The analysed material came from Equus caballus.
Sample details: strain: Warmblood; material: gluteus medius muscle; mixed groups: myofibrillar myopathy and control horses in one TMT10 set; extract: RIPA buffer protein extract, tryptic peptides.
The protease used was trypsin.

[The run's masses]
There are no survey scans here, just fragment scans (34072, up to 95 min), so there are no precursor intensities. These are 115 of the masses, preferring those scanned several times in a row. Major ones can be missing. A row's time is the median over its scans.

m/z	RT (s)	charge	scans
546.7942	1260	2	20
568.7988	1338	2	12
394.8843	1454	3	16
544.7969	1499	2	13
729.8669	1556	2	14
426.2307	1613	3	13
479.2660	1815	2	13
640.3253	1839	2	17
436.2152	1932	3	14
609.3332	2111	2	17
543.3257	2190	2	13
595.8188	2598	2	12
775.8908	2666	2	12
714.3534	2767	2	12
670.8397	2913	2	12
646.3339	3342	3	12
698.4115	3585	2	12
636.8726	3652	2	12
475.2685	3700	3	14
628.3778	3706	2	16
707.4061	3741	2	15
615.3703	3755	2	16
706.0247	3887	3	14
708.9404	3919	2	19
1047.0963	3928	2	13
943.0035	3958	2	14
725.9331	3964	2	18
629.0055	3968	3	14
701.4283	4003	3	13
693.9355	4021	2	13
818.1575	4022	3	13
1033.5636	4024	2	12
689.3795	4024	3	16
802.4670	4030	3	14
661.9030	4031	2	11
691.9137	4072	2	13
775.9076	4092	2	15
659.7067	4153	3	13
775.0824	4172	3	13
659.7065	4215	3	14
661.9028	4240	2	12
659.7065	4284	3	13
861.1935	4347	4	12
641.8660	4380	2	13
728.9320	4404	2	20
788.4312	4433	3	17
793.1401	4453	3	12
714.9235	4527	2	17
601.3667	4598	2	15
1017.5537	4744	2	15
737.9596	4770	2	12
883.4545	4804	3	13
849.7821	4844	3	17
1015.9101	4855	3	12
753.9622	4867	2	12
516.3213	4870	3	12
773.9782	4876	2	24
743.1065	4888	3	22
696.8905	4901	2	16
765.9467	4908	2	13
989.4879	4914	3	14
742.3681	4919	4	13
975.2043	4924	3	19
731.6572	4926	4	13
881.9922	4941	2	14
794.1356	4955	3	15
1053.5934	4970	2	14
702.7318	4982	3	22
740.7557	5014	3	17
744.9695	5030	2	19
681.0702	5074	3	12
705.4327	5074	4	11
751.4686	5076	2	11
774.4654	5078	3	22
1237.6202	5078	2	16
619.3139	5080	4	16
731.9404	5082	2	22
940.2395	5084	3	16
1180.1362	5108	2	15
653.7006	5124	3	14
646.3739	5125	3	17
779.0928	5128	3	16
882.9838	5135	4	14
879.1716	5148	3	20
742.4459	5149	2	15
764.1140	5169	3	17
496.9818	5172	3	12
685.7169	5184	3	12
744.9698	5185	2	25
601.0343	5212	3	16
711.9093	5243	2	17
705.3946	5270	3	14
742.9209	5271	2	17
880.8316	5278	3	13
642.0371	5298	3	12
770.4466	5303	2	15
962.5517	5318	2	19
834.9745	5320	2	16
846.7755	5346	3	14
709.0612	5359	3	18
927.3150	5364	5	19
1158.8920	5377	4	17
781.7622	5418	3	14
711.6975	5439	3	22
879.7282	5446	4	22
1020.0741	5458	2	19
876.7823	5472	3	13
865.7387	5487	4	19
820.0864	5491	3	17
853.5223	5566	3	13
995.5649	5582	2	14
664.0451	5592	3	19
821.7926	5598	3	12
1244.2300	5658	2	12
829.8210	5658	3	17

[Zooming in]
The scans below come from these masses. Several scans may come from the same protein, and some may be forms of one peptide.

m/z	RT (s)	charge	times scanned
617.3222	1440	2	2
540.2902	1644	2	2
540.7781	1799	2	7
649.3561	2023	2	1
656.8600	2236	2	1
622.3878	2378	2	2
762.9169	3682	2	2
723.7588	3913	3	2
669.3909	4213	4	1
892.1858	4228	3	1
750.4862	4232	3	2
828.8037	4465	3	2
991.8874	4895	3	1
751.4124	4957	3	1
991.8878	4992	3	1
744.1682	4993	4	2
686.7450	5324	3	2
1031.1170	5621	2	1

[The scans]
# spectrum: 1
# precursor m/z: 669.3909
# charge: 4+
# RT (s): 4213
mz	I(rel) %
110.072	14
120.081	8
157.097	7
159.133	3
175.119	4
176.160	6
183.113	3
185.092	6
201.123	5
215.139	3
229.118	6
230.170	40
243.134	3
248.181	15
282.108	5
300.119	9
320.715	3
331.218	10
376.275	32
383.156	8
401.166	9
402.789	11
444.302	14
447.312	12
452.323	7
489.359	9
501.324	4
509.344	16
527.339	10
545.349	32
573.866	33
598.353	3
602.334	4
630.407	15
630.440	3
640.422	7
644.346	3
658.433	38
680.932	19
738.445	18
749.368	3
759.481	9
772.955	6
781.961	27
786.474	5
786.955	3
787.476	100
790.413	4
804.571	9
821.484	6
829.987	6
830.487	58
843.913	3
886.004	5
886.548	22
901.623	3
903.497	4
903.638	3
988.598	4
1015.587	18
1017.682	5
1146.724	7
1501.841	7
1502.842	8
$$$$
Interpretation: [TMT6plex]-TITLEVEPSDTIENVK[TMT6plex]AK[TMT6plex] (99%)
From: Polyubiquitin-B (UBB, Q8MKD1)
Interpreted peaks:
787.48 b5
830.49 y11++
230.17 tag ion
658.43 b4
573.87 y6++
376.28 y1
545.35 b3
781.96 y10++
886.55 b6
680.93 y8++
1015.59 b7
738.45 y9++
509.34 y5++
630.41 y7++
444.30 b2
447.31 y2
402.79 y3++
527.34 b3-H2O
331.22 b1
300.12 PSD internal
401.17 PSDT internal
759.48 a5
804.57 y3
157.10 PS-CO internal
1146.72 y6
640.42 b4-H2O
452.32 y4++
772.96 y10-H2O++
185.09 PS internal
821.48 y11-H2O++
229.12 EV internal
201.12 EV-CO internal
886.00 y12-H2O++
1017.68 y5
282.11 PSD-H2O internal
243.13 LE internal
903.64 y4
215.14 IT internal
630.44 a4

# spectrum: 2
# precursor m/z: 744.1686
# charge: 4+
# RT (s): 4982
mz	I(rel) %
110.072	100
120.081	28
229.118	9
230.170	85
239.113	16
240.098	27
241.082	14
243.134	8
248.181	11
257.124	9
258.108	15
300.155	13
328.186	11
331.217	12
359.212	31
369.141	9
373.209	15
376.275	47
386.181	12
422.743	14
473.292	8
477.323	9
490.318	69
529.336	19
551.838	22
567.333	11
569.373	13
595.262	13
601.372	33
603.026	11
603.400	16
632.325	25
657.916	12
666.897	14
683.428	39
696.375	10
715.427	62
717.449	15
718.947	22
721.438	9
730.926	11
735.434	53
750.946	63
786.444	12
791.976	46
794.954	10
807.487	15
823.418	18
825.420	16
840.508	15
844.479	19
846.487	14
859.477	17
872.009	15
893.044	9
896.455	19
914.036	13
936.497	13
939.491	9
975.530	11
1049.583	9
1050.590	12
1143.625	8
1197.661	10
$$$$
Interpretation: [TMT6plex]-K[TMT6plex]TPM[Oxidation]GIVLDALEQQEENINK[TMT6plex] (99%)
From: PRA1 family protein (ARL6IP5, K9KB55)
Interpreted peaks:
230.17 tag ion
490.32 y2
750.95 b10++
715.43 b9++
376.28 y1
601.37 b7++
551.84 b6++
603.40 y3
807.49 b11++
872.01 b12++
717.45 y4
846.49 y5
300.16 LDA internal
936.50 y14++
657.92 b8++
328.19 VLD internal
975.53 y6
473.29 y2-NH3

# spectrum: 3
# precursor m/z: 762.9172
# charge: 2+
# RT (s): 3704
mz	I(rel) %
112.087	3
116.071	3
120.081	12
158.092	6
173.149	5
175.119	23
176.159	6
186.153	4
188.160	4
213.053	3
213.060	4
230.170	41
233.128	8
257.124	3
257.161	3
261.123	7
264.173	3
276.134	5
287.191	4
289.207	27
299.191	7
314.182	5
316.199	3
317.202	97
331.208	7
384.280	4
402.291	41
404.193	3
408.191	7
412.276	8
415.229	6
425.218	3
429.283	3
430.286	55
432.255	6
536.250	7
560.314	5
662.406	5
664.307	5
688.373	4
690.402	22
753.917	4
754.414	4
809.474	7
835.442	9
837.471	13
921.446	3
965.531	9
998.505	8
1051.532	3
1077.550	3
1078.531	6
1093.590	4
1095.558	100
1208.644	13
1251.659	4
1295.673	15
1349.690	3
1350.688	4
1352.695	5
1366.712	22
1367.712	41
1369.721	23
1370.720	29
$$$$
Interpretation: unknown

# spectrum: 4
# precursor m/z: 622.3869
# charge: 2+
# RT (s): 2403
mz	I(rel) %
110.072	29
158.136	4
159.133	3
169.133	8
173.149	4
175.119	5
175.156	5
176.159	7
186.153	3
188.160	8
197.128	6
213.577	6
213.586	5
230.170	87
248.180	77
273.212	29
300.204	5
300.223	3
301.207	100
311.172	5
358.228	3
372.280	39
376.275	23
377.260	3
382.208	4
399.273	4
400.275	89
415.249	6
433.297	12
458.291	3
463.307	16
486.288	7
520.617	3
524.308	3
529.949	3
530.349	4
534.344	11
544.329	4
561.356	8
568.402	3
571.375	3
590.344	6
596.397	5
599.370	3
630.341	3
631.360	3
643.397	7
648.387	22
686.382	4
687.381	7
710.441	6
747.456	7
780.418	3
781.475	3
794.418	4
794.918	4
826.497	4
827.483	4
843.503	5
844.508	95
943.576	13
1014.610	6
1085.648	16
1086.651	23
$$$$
Interpretation: [TMT6plex]-AVPVNASK[TMT6plex] (99%)
From: Vesicle-associated membrane protein-associated protein A (VAPA, A0A3Q2H6V0)
Interpreted peaks:
301.21 b1
844.51 y6
400.28 b2
230.17 tag ion
372.28 a2
273.21 a1
376.28 y1
648.39 y4
463.31 y2
943.58 y7
534.34 y3
169.13 VP-CO internal
747.46 y5
710.44 b5
197.13 VP internal
596.40 b4
311.17 PVN internal
827.48 y6-NH3
382.21 PVNA internal
826.50 y6-H2O
631.36 y4-NH3
781.48 b6
568.40 a4

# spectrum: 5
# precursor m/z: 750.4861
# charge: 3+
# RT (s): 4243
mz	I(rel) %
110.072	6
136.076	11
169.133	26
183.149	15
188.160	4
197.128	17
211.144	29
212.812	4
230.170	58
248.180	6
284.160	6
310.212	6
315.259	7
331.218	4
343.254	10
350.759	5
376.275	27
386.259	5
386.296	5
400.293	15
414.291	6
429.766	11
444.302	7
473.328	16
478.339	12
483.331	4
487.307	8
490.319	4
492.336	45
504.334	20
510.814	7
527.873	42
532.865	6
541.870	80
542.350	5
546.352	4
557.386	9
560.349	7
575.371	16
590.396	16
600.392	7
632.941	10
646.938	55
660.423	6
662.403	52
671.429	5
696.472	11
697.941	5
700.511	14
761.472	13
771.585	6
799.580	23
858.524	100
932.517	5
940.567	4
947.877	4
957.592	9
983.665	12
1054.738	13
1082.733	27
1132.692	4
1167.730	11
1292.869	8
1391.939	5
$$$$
Interpretation: [TMT6plex]-LK[TMT6plex]VPSVPLVPVSAQK[TMT6plex] (99%)
From: Mitochondrial import receptor subunit TOM34 (TOMM34, F7C8U3)
Interpreted peaks:
858.52 y6
541.87 b6++
230.17 tag ion
646.94 b8++
662.40 y4
492.34 b5++
211.14 PL internal
376.28 y1
1082.73 b6
169.13 VP-CO internal
799.58 b3
504.33 y2
197.13 VP internal
590.40 b7++
575.37 y3
400.29 b3++
183.15 PL-CO internal
700.51 b2
761.47 y5
1054.74 a6
983.67 b5
696.47 b9++
1167.73 y9
429.77 y6++
343.25 b1
957.59 y7
1292.87 b8
487.31 y2-NH3
315.26 a1
310.21 VPL internal
284.16 VPS internal
771.59 a3
532.87 b6-H2O++
1391.94 b9
350.76 b2++
483.33 b5-H2O++
940.57 y7-NH3

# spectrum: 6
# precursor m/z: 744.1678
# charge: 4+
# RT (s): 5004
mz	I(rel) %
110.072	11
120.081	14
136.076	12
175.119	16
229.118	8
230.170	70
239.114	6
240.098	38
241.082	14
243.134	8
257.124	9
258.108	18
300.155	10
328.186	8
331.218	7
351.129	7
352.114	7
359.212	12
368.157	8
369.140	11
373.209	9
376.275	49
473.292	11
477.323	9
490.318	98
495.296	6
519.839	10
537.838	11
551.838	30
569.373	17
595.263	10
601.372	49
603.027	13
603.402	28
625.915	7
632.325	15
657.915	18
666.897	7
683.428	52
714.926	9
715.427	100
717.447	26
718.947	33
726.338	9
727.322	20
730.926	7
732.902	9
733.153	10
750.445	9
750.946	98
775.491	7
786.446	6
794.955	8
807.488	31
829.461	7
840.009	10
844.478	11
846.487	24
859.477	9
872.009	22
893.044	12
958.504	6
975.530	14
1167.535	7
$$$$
Same precursor as scan 2 and at about the same time. Recurring here: that scan's b11++, b12++, y1, y2, y3, y4, y5 and y6.
Interpretation: [TMT6plex]-K[TMT6plex]TPM[Oxidation]GIVLDALEQQEENINK[TMT6plex] (99%)
From: PRA1 family protein (ARL6IP5, K9KB55)
Interpreted peaks:
715.43 b9++
750.95 b10++
490.32 y2
230.17 tag ion
601.37 b7++
376.28 y1
240.10 EQ-H2O internal
807.49 b11++
551.84 b6++
603.40 y3
717.45 y4
846.49 y5
872.01 b12++
657.92 b8++
258.11 EQ internal
975.53 y6
473.29 y2-NH3
300.16 LDA internal
257.12 QQ internal
328.19 VLD internal
243.13 LE internal
229.12 LD internal
829.46 y5-NH3
495.30 b5++
958.50 y6-NH3

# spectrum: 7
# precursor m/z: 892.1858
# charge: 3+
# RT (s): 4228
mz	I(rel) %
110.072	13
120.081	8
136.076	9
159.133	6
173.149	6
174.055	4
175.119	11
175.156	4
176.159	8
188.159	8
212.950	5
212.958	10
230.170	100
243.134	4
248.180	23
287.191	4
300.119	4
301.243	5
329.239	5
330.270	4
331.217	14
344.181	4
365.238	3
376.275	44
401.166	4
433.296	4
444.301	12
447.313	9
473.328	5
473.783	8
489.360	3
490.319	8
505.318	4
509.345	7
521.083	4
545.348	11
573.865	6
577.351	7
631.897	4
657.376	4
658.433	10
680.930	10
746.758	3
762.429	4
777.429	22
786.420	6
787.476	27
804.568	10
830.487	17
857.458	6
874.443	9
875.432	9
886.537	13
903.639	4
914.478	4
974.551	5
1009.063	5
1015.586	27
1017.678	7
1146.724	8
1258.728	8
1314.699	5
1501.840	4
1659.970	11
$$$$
Same neutral mass as scan 1, in a different charge state and at about the same time. Recurring here: that scan's y3, y4, y5, y5++, y6, y6++, y8++ and y11++.
Interpretation: [TMT6plex]-TITLEVEPSDTIENVK[TMT6plex]AK[TMT6plex] (99%)
From: Polyubiquitin-B (UBB, Q8MKD1)
Interpreted peaks:
230.17 tag ion
376.28 y1
787.48 b5
1015.59 b7
830.49 y11++
331.22 b1
886.54 b6
444.30 b2
545.35 b3
1659.97 y11
804.57 y3
658.43 b4
680.93 y8++
447.31 y2
1146.72 y6
1017.68 y5
509.35 y5++
573.87 y6++
1009.06 y14++
1314.70 b10
300.12 PSD internal
243.13 LE internal
401.17 PSDT internal
344.18 TLE internal
903.64 y4

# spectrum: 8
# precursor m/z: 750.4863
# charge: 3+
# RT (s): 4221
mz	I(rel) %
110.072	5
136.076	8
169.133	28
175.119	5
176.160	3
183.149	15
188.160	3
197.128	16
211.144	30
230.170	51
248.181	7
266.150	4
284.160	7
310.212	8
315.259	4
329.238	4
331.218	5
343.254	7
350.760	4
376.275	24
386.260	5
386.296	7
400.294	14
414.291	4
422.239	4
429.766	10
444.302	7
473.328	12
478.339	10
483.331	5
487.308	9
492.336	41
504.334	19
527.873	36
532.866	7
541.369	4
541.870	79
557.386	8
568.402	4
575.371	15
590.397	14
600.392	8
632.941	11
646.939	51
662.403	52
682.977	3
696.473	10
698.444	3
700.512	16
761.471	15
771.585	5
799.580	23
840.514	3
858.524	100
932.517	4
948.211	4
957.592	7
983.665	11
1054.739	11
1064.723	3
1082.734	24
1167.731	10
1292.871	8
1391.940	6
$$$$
The same precursor as scan 5 and at about the same time. The peaks in common include that scan's y2, y3, y4, y5, y6, y6++, y7 and y9.
Interpretation: [TMT6plex]-LK[TMT6plex]VPSVPLVPVSAQK[TMT6plex] (99%)
From: Mitochondrial import receptor subunit TOM34 (TOMM34, F7C8U3)
Interpreted peaks:
858.52 y6
541.87 b6++
662.40 y4
646.94 b8++
230.17 tag ion
492.34 b5++
211.14 PL internal
169.13 VP-CO internal
376.28 y1
1082.73 b6
799.58 b3
504.33 y2
700.51 b2
197.13 VP internal
575.37 y3
183.15 PL-CO internal
761.47 y5
590.40 b7++
400.29 b3++
1054.74 a6
983.67 b5
1167.73 y9
429.77 y6++
696.47 b9++
487.31 y2-NH3
310.21 VPL internal
1292.87 b8
532.87 b6-H2O++
343.25 b1
284.16 VPS internal
957.59 y7
1391.94 b9
771.59 a3
483.33 b5-H2O++
350.76 b2++
315.26 a1
266.15 VPS-H2O internal
840.51 y6-H2O
1064.72 b6-H2O

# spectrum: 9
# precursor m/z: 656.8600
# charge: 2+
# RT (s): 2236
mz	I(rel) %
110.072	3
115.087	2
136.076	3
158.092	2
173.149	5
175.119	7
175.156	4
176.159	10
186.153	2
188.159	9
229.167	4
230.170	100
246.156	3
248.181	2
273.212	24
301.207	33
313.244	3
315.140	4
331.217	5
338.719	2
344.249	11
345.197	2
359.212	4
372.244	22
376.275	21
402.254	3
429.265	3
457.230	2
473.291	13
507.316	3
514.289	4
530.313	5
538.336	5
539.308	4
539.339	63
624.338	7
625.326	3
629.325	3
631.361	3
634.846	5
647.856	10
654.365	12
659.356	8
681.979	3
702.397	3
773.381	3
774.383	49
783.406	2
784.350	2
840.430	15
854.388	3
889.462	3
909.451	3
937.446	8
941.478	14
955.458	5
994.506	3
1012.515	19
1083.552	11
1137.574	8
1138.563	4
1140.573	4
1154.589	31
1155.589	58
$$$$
Interpretation: [TMT6plex]-AATGEDYK[TMT6plex] (99%)
From: Tryptophan--tRNA ligase, cytoplasmic (WARS1, A0A9L0R368)
Interpreted peaks:
230.17 tag ion
539.34 y2
774.38 b6
301.21 b1
273.21 a1
372.24 b2
376.28 y1
1012.52 y7
840.43 y5
941.48 y6
473.29 b3
654.37 y3
344.25 a2
647.86 precursor-H2O++
937.45 b7
659.36 b5
530.31 b4
994.51 y7-H2O
136.08 Y immonium
631.36 a5
909.45 a7
783.41 y4

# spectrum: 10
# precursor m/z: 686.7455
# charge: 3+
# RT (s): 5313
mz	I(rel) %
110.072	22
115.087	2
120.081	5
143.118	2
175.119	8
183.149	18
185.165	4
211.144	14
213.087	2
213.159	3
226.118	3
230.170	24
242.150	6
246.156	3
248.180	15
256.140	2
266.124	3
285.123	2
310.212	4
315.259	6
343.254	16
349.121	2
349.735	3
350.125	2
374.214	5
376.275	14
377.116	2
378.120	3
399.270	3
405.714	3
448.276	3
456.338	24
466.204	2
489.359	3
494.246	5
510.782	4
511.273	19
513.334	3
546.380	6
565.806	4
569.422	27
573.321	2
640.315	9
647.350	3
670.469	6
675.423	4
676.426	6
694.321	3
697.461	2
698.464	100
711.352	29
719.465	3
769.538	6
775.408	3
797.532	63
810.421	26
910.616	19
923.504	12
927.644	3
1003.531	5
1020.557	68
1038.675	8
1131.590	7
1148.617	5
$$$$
Interpretation: [TMT6plex]-ILIEVLQPLVAEHQAR (99%)
From: Tryptophan--tRNA ligase, cytoplasmic (WARS1, A0A9L0R368)
Interpreted peaks:
698.46 b4
1020.56 y9
797.53 b5
711.35 y6
569.42 b3
810.42 y7
230.17 tag ion
456.34 b2
110.07 H immonium
511.27 y4
910.62 b6
183.15 PL-CO internal
343.25 b1
211.14 PL internal
923.50 y8
640.32 y5
175.12 y1
1038.68 b7
1131.59 y10-NH3
242.15 LQ internal
670.47 a4
769.54 a5
315.26 a1
1148.62 y10
1003.53 y9-NH3
374.21 y3
494.25 y4-NH3
185.17 VL-CO internal
510.78 y9++
565.81 y10-H2O++
310.21 PLV internal
266.12 HQ internal
647.35 PLVAEH internal
246.16 y2
226.12 QP internal
405.71 y7++
213.16 VL internal
694.32 y6-NH3
466.20 AEHQ internal
256.14 y4++

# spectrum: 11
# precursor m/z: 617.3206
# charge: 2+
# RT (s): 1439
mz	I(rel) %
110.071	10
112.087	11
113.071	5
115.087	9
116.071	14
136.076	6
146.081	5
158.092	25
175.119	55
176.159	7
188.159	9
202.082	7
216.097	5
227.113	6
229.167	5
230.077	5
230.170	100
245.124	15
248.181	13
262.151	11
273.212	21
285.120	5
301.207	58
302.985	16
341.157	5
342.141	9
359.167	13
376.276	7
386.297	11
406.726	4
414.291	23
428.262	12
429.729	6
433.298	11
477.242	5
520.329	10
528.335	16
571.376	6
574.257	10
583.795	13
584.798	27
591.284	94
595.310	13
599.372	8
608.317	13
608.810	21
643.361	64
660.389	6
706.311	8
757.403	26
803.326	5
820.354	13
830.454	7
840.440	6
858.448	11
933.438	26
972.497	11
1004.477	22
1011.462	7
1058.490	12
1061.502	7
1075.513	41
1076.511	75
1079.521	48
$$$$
Interpretation: [TMT6plex]-AINDNTNSR (99%)
From: Transmembrane p24 trafficking protein 2 (TMED2, A0A9L0STL2)
Interpreted peaks:
230.17 tag ion
591.28 y5
643.36 b4
301.21 b1
175.12 y1
933.44 y8
757.40 b5
158.09 y1-NH3
414.29 b2
273.21 a1
608.81 precursor-NH3++
528.34 b3
245.12 y2-NH3
359.17 y3-NH3
820.35 y7
608.32 precursor-H2O++
386.30 a2
972.50 b7
858.45 b6
262.15 y2
112.09 R-NH3 immonium
574.26 y5-NH3
706.31 y6
830.45 a6
202.08 NS internal
840.44 b6-H2O
477.24 y4
230.08 ND internal
803.33 y7-NH3
216.10 NT internal

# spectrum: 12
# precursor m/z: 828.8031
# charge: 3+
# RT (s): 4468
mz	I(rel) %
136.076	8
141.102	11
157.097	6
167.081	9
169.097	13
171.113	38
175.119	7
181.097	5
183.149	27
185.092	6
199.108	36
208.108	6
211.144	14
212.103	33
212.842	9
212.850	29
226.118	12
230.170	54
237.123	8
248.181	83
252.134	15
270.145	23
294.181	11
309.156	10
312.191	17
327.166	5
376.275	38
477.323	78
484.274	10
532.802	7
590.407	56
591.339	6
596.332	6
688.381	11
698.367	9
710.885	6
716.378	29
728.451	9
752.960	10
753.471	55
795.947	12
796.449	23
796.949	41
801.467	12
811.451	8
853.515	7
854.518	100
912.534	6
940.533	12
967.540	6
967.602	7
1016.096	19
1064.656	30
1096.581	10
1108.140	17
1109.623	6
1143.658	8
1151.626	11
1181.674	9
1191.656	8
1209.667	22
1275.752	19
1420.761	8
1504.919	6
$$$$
Interpretation: unidentified

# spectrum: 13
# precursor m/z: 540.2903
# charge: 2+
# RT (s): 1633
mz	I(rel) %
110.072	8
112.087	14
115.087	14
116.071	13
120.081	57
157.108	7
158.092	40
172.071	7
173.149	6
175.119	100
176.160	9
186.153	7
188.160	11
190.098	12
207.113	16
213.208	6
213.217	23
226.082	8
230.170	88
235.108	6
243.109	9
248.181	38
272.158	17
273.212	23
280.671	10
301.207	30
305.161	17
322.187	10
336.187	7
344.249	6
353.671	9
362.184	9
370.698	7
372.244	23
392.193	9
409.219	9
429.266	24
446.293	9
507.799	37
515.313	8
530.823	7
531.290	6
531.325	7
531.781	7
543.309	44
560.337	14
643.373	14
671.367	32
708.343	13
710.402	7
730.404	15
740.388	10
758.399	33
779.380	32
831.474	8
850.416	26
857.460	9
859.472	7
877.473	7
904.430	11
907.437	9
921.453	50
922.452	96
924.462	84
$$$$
Interpretation: [TMT6plex]-AAGNQSFR (99%)
From: Mitochondrial import receptor subunit TOM34 (TOMM34, F7C8U3)
Interpreted peaks:
175.12 y1
230.17 tag ion
120.08 F immonium
543.31 b4
158.09 y1-NH3
758.40 b6
779.38 y7
671.37 b5
301.21 b1
429.27 b3
372.24 b2
273.21 a1
305.16 y2-NH3
207.11 SF-CO internal
730.40 a6
112.09 R-NH3 immonium
643.37 a5
708.34 y6
322.19 y2
740.39 b6-H2O
243.11 NQ internal
409.22 y3
392.19 y3-NH3
515.31 a4
157.11 y1-H2O
172.07 GN internal
531.78 precursor-NH3++
344.25 a2
235.11 SF internal
531.29 precursor-H2O++

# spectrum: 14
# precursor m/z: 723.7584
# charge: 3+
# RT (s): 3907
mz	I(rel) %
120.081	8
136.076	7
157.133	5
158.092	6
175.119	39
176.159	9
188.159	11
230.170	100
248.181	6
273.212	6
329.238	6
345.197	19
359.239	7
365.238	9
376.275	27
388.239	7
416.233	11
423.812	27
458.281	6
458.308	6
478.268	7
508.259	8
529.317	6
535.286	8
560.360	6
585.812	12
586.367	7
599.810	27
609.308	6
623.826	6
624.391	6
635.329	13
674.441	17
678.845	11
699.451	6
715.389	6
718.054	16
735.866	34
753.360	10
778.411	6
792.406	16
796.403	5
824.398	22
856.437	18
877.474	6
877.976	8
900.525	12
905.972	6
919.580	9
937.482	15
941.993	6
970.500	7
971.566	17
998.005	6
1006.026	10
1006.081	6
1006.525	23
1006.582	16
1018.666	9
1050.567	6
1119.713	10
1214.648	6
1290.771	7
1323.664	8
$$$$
Interpretation: [TMT6plex]-DYTSGALLTGDLK[TMT6plex]K[TMT6plex] (99%)
From: Tryptophan--tRNA ligase, cytoplasmic (WARS1, A0A9L0R368)
Interpreted peaks:
230.17 tag ion
376.28 y1
423.81 y3++
824.40 b6
345.20 b1
937.48 b7
1119.71 y6
753.36 b5
1018.67 y5
508.26 b2
1323.66 b11
136.08 Y immonium
609.31 b3
1050.57 b8
560.36 y6++
796.40 a6

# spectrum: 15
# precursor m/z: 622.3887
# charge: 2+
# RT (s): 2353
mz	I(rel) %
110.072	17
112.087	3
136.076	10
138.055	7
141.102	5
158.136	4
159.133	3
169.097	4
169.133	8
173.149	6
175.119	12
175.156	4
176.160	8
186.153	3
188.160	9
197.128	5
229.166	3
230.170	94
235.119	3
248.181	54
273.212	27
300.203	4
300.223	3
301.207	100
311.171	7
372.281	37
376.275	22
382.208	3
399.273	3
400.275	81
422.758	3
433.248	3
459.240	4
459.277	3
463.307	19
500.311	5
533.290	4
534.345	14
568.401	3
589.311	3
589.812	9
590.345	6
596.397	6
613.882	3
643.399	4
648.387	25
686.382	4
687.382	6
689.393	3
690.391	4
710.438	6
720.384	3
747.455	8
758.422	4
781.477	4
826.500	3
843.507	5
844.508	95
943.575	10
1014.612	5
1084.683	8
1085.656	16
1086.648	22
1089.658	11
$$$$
The same precursor as scan 4. Recurring here: scan 4's b6, y1, y2, y3, y4, y5, y6 and y7.
Interpretation: [TMT6plex]-AVPVNASK[TMT6plex] (99%)
From: Vesicle-associated membrane protein-associated protein A (VAPA, A0A3Q2H6V0)
Interpreted peaks:
301.21 b1
844.51 y6
230.17 tag ion
400.28 b2
372.28 a2
273.21 a1
648.39 y4
376.28 y1
463.31 y2
534.35 y3
943.58 y7
747.46 y5
169.13 VP-CO internal
311.17 PVN internal
596.40 b4
710.44 b5
197.13 VP internal
781.48 b6
826.50 y6-H2O
613.88 precursor-NH3++
568.40 a4
382.21 PVNA internal
422.76 y6++

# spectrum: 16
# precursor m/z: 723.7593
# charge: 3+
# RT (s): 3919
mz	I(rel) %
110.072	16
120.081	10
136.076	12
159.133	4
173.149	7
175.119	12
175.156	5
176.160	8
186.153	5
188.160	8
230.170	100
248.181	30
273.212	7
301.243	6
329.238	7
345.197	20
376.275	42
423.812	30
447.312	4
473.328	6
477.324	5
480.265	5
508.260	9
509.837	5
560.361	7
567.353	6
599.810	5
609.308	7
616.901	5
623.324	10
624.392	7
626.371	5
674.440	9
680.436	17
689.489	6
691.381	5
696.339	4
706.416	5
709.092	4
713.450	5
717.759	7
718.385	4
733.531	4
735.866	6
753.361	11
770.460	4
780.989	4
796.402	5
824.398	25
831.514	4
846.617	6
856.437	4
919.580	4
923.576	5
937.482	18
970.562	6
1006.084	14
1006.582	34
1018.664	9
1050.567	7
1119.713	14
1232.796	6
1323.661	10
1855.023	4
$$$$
Same precursor as scan 14 and at about the same time. Shared peaks include that scan's b7, b8, b11, y1, y3++, y5, y6 and y6++.
Interpretation: [TMT6plex]-DYTSGALLTGDLK[TMT6plex]K[TMT6plex] (99%)
From: Tryptophan--tRNA ligase, cytoplasmic (WARS1, A0A9L0R368)
Interpreted peaks:
230.17 tag ion
376.28 y1
423.81 y3++
824.40 b6
345.20 b1
937.48 b7
1119.71 y6
136.08 Y immonium
753.36 b5
1323.66 b11
508.26 b2
1018.66 y5
1050.57 b8
609.31 b3
717.76 precursor-H2O+++
560.36 y6++
846.62 y3
1232.80 y7
616.90 y7++
509.84 y5++
480.27 a2
796.40 a6
733.53 y2
780.99 y11++
696.34 b4
831.51 y12++

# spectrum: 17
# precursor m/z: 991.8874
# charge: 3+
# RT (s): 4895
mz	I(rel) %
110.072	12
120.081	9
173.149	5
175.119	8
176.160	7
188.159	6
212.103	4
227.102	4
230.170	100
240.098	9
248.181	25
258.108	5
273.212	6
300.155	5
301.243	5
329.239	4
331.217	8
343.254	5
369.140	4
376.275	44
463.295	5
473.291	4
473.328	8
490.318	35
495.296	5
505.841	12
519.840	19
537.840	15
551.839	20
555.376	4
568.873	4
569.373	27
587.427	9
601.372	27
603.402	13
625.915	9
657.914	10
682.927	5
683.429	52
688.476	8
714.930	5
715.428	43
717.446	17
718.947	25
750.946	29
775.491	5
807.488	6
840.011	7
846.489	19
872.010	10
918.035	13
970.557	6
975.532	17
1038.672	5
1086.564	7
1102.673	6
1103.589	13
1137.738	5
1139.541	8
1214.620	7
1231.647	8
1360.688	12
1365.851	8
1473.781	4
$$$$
The same neutral mass as scan 6, in a different charge state, but 2 min earlier. Recurring here: scan 6's b11++, b12++, y1, y2, y3, y4, y5 and y6.
Interpretation: [TMT6plex]-K[TMT6plex]TPM[Oxidation]GIVLDALEQQEENINK[TMT6plex] (99%)
From: PRA1 family protein (ARL6IP5, K9KB55)
Interpreted peaks:
230.17 tag ion
376.28 y1
715.43 b9++
490.32 y2
750.95 b10++
601.37 b7++
551.84 b6++
846.49 y5
717.45 y4
975.53 y6
1103.59 y7
603.40 y3
1360.69 y9
872.01 b12++
657.91 b8++
587.43 b1
240.10 EQ-H2O internal
688.48 b2
1365.85 b9-CH4SO
1231.65 y8
1214.62 y8-NH3
1086.56 y7-NH3
807.49 b11++
1102.67 b6
970.56 precursor-CH4SO+++
495.30 b5++
258.11 EQ internal
300.16 LDA internal
1038.67 b6-CH4SO
1137.74 b7-CH4SO
473.29 y2-NH3
1473.78 y10

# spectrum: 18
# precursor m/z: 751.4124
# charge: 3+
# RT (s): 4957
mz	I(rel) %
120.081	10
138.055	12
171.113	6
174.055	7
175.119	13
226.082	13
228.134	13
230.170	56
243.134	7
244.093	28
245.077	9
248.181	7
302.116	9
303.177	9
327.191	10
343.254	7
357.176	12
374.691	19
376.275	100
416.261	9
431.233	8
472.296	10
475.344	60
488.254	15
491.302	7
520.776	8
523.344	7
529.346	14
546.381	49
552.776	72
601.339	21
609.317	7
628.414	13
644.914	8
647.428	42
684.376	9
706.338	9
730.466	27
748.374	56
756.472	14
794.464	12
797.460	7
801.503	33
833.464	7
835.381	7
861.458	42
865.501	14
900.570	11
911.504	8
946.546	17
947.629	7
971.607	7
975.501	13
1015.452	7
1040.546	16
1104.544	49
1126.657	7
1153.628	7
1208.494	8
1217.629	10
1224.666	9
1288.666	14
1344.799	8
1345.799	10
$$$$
Interpretation: [TMT6plex]-LEEM[Oxidation]INELAVAM[Oxidation]TAVK[TMT6plex] (99%)
From: Transmembrane p24 trafficking protein 2 (TMED2, A0A9L0STL2)
Interpreted peaks:
376.28 y1
475.34 y2
748.37 b4
230.17 tag ion
1104.54 b7
546.38 y3
861.46 b5
647.43 y4
801.50 y6-CH4SO
244.09 NE internal
730.47 y5-CH4SO
601.34 b3
1040.55 b7-CH4SO
865.50 y6
1288.67 b9
228.13 IN internal
226.08 NE-H2O internal
975.50 b6
357.18 INE internal
794.46 y5
900.57 y7-CH4SO
472.30 b2
1217.63 b8
684.38 b4-CH4SO
1224.67 b9-CH4SO
911.50 b6-CH4SO
1153.63 b8-CH4SO
971.61 y8-CH4SO
797.46 b5-CH4SO
343.25 b1
243.13 EL internal
833.46 a5
171.11 AV internal

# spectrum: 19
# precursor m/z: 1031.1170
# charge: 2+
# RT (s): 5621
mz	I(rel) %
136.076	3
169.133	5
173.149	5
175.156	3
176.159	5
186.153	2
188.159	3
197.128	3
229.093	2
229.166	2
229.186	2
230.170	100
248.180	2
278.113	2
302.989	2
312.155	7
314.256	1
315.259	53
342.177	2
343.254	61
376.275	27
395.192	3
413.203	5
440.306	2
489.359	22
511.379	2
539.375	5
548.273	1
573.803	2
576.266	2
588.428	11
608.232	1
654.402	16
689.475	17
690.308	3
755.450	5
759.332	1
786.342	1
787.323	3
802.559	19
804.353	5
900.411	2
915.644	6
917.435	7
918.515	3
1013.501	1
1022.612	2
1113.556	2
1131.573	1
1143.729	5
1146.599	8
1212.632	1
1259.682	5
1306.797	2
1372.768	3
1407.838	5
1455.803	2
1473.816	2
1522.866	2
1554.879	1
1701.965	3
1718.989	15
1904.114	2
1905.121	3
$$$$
Interpretation: [TMT6plex]-IPVDTYNNILTVLK[TMT6plex] (99%)
From: Vacuolar protein sorting-associated protein 35 (VPS35, F6RC09)
Interpreted peaks:
230.17 tag ion
343.25 b1
315.26 a1
376.28 y1
489.36 y2
802.56 y5
689.48 y4
654.40 b4
1718.99 y13
588.43 y3
1146.60 b8
312.16 PVD internal
915.64 y6
539.38 b3
169.13 PV-CO internal
1407.84 y10
1259.68 b9
1143.73 y8
755.45 b5
413.20 PVDT internal
136.08 Y immonium
197.13 PV internal
918.52 b6
690.31 PVDTYN internal
1372.77 b10
1701.97 y13-NH3
1522.87 y11
1306.80 y9
440.31 b2
576.27 PVDTY internal
1022.61 precursor-NH3++
511.38 a3
229.09 NN internal
1473.82 b11
278.11 YN internal
1455.80 b11-H2O
342.18 NNI internal
1554.88 b12-H2O

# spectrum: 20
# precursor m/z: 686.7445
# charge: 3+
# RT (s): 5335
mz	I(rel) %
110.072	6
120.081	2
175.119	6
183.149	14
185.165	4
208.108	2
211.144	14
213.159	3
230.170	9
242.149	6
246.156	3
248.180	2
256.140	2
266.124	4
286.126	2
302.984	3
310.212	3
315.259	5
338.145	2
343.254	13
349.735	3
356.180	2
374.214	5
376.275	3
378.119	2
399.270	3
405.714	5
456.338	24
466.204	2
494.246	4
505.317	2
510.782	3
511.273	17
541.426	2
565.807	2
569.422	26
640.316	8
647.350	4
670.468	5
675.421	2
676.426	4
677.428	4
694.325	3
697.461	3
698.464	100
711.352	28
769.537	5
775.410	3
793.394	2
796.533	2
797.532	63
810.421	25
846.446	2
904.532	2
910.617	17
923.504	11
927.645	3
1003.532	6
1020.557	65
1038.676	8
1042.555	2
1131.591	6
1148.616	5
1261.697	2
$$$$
Same precursor as scan 10 and at about the same time. Recurring here: scan 10's y5, y6, y7, y7++, y8, y9, y9++ and y10.
Interpretation: [TMT6plex]-ILIEVLQPLVAEHQAR (99%)
From: Tryptophan--tRNA ligase, cytoplasmic (WARS1, A0A9L0R368)
Interpreted peaks:
698.46 b4
1020.56 y9
797.53 b5
711.35 y6
569.42 b3
810.42 y7
456.34 b2
511.27 y4
910.62 b6
183.15 PL-CO internal
211.14 PL internal
343.25 b1
923.50 y8
230.17 tag ion
1038.68 b7
640.32 y5
175.12 y1
110.07 H immonium
1131.59 y10-NH3
242.15 LQ internal
1003.53 y9-NH3
1148.62 y10
769.54 a5
374.21 y3
670.47 a4
315.26 a1
405.71 y7++
185.17 VL-CO internal
647.35 PLVAEH internal
266.12 HQ internal
494.25 y4-NH3
510.78 y9++
246.16 y2
310.21 PLV internal
694.33 y6-NH3
213.16 VL internal
338.15 AEH internal
356.18 y6++
565.81 y10-H2O++
466.20 AEHQ internal
541.43 a3
1261.70 y11
256.14 y4++
793.39 y7-NH3

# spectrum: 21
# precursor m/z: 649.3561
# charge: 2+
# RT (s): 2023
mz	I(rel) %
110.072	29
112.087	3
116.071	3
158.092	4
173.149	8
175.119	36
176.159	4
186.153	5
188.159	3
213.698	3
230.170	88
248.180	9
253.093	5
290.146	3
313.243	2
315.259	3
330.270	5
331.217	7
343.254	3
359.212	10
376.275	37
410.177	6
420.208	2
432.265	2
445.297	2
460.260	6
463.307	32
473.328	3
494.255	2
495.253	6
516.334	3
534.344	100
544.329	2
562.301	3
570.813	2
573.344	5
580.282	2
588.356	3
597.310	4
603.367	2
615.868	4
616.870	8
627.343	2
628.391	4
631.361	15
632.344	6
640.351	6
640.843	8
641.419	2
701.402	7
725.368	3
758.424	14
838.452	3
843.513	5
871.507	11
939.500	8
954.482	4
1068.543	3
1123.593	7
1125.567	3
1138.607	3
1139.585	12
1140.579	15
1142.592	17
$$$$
Interpretation: [TMT6plex]-ETLQGLHDR (99%)
From: Carnosine synthase 1 (CARNS1, A0A5F5PTY9)
Interpreted peaks:
230.17 tag ion
175.12 y1
110.07 H immonium
758.42 b5
871.51 b6
359.21 b1
939.50 y8
640.84 precursor-NH3++
331.22 a1
701.40 b4
1123.59 b8
410.18 y3-NH3
460.26 b2
640.35 precursor-H2O++
573.34 b3
843.51 a6
597.31 y5
158.09 y1-NH3
838.45 y7
725.37 y6
290.15 y2
112.09 R-NH3 immonium
562.30 b8++
580.28 y5-NH3
432.27 a2

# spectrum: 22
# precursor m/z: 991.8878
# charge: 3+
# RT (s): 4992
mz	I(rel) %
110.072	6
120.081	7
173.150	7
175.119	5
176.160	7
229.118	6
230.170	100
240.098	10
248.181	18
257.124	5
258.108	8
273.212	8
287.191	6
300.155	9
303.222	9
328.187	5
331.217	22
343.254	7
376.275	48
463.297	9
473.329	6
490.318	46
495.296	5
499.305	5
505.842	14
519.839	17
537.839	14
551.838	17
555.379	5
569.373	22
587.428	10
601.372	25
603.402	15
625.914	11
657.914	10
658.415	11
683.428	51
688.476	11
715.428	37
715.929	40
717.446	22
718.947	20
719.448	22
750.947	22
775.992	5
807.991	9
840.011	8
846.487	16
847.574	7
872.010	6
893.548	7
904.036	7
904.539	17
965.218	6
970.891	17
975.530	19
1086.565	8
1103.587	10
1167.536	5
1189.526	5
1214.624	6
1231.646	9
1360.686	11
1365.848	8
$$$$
The same neutral mass as scan 6, in a different charge state and at about the same time. Shared peaks include that scan's b10++, b12++, y1, y2, y3, y4, y5 and y6.
Interpretation: [TMT6plex]-K[TMT6plex]TPM[Oxidation]GIVLDALEQQEENINK[TMT6plex] (99%)
From: PRA1 family protein (ARL6IP5, K9KB55)
Interpreted peaks:
230.17 tag ion
376.28 y1
490.32 y2
715.93 b9++ isotope
715.43 b9++
601.37 b7++
750.95 b10++
717.45 y4
975.53 y6
551.84 b6++
846.49 y5
603.40 y3
688.48 b2
658.42 b8++ isotope
1360.69 y9
657.91 b8++
1103.59 y7
587.43 b1
300.16 LDA internal
1231.65 y8
1086.57 y7-NH3
1365.85 b9-CH4SO
1214.62 y8-NH3
872.01 b12++
328.19 VLD internal
495.30 b5++

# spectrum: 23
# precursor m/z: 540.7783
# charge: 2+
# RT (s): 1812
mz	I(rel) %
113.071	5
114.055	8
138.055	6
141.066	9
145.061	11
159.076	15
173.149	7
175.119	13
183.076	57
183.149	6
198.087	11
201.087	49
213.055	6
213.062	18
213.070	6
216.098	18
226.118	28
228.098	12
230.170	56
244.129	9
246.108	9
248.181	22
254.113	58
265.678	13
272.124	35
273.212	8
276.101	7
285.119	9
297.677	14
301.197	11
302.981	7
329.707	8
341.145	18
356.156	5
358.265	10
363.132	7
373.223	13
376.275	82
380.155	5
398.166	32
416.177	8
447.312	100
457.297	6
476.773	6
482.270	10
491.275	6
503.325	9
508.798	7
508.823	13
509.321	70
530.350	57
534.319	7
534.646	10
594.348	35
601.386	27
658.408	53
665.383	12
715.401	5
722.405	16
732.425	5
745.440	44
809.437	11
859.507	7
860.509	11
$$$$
Interpretation: [Acetyl]-ASASGAM[Oxidation]AK[TMT6plex] (99%)
From: Vesicle-associated membrane protein-associated protein A (VAPA, A0A3Q2H6V0)
Interpreted peaks:
447.31 y2
376.28 y1
254.11 b3-H2O
530.35 y3-CH4SO
183.08 b2-H2O
230.17 tag ion
658.41 y5-CH4SO
201.09 b2
745.44 y6-CH4SO
272.12 b3
594.35 y3
398.17 b5-H2O
601.39 y4-CH4SO
216.10 ASG internal
341.15 b4-H2O
722.41 y5
159.08 SA internal
228.10 SAS-H2O internal
665.38 y4
198.09 ASG-H2O internal
809.44 y6
145.06 SG internal
358.27 y1-H2O
141.07 SA-H2O internal
246.11 SAS internal
244.13 a3
416.18 b5
114.06 b1
363.13 SGAM[Oxidation] internal
276.10 GAM[Oxidation] internal

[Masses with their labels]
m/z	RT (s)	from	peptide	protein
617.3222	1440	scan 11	[TMT6plex]-AINDNTNSR	TMED2
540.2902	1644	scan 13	[TMT6plex]-AAGNQSFR	TOMM34
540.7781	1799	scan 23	[Acetyl]-ASASGAM[Oxidation]AK[TMT6plex]	VAPA
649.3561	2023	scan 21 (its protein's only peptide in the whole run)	[TMT6plex]-ETLQGLHDR	CARNS1 (rests on one peptide)
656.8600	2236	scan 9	[TMT6plex]-AATGEDYK[TMT6plex]	WARS1
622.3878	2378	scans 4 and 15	[TMT6plex]-AVPVNASK[TMT6plex]	VAPA
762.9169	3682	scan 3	unknown	-
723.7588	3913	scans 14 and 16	[TMT6plex]-DYTSGALLTGDLK[TMT6plex]K[TMT6plex]	WARS1
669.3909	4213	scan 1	[TMT6plex]-TITLEVEPSDTIENVK[TMT6plex]AK[TMT6plex]	UBB
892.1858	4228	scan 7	[TMT6plex]-TITLEVEPSDTIENVK[TMT6plex]AK[TMT6plex]	UBB
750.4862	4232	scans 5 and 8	[TMT6plex]-LK[TMT6plex]VPSVPLVPVSAQK[TMT6plex]	TOMM34
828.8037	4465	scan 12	unknown	-
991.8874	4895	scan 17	[TMT6plex]-K[TMT6plex]TPM[Oxidation]GIVLDALEQQEENINK[TMT6plex]	ARL6IP5
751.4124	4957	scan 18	[TMT6plex]-LEEM[Oxidation]INELAVAM[Oxidation]TAVK[TMT6plex]	TMED2
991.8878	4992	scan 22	[TMT6plex]-K[TMT6plex]TPM[Oxidation]GIVLDALEQQEENINK[TMT6plex]	ARL6IP5
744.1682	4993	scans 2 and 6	[TMT6plex]-K[TMT6plex]TPM[Oxidation]GIVLDALEQQEENINK[TMT6plex]	ARL6IP5
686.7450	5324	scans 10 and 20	[TMT6plex]-ILIEVLQPLVAEHQAR	WARS1
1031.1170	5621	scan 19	[TMT6plex]-IPVDTYNNILTVLK[TMT6plex]	VPS35

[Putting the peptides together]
- Scans 4, 15 and 23: 2 peptides of Vesicle-associated membrane protein-associated protein A (VAPA, A0A3Q2H6V0). These scans cover residues 2-10 and 218-225 of its 320 residues.
- Scans 5, 8 and 13: 2 peptides of Mitochondrial import receptor subunit TOM34 (TOMM34, F7C8U3). These scans cover residues 88-95 and 216-230 of its 383 residues.
- Scans 9, 10, 14, 16 and 20: 3 peptides of Tryptophan--tRNA ligase, cytoplasmic (WARS1, A0A9L0R368). These scans cover residues 47-54 and 414-443 of its 466 residues.
- Scans 11 and 18: 2 peptides of Transmembrane p24 trafficking protein 2 (TMED2, A0A9L0STL2). These scans cover residues 125-140 and 155-163 of its 196 residues.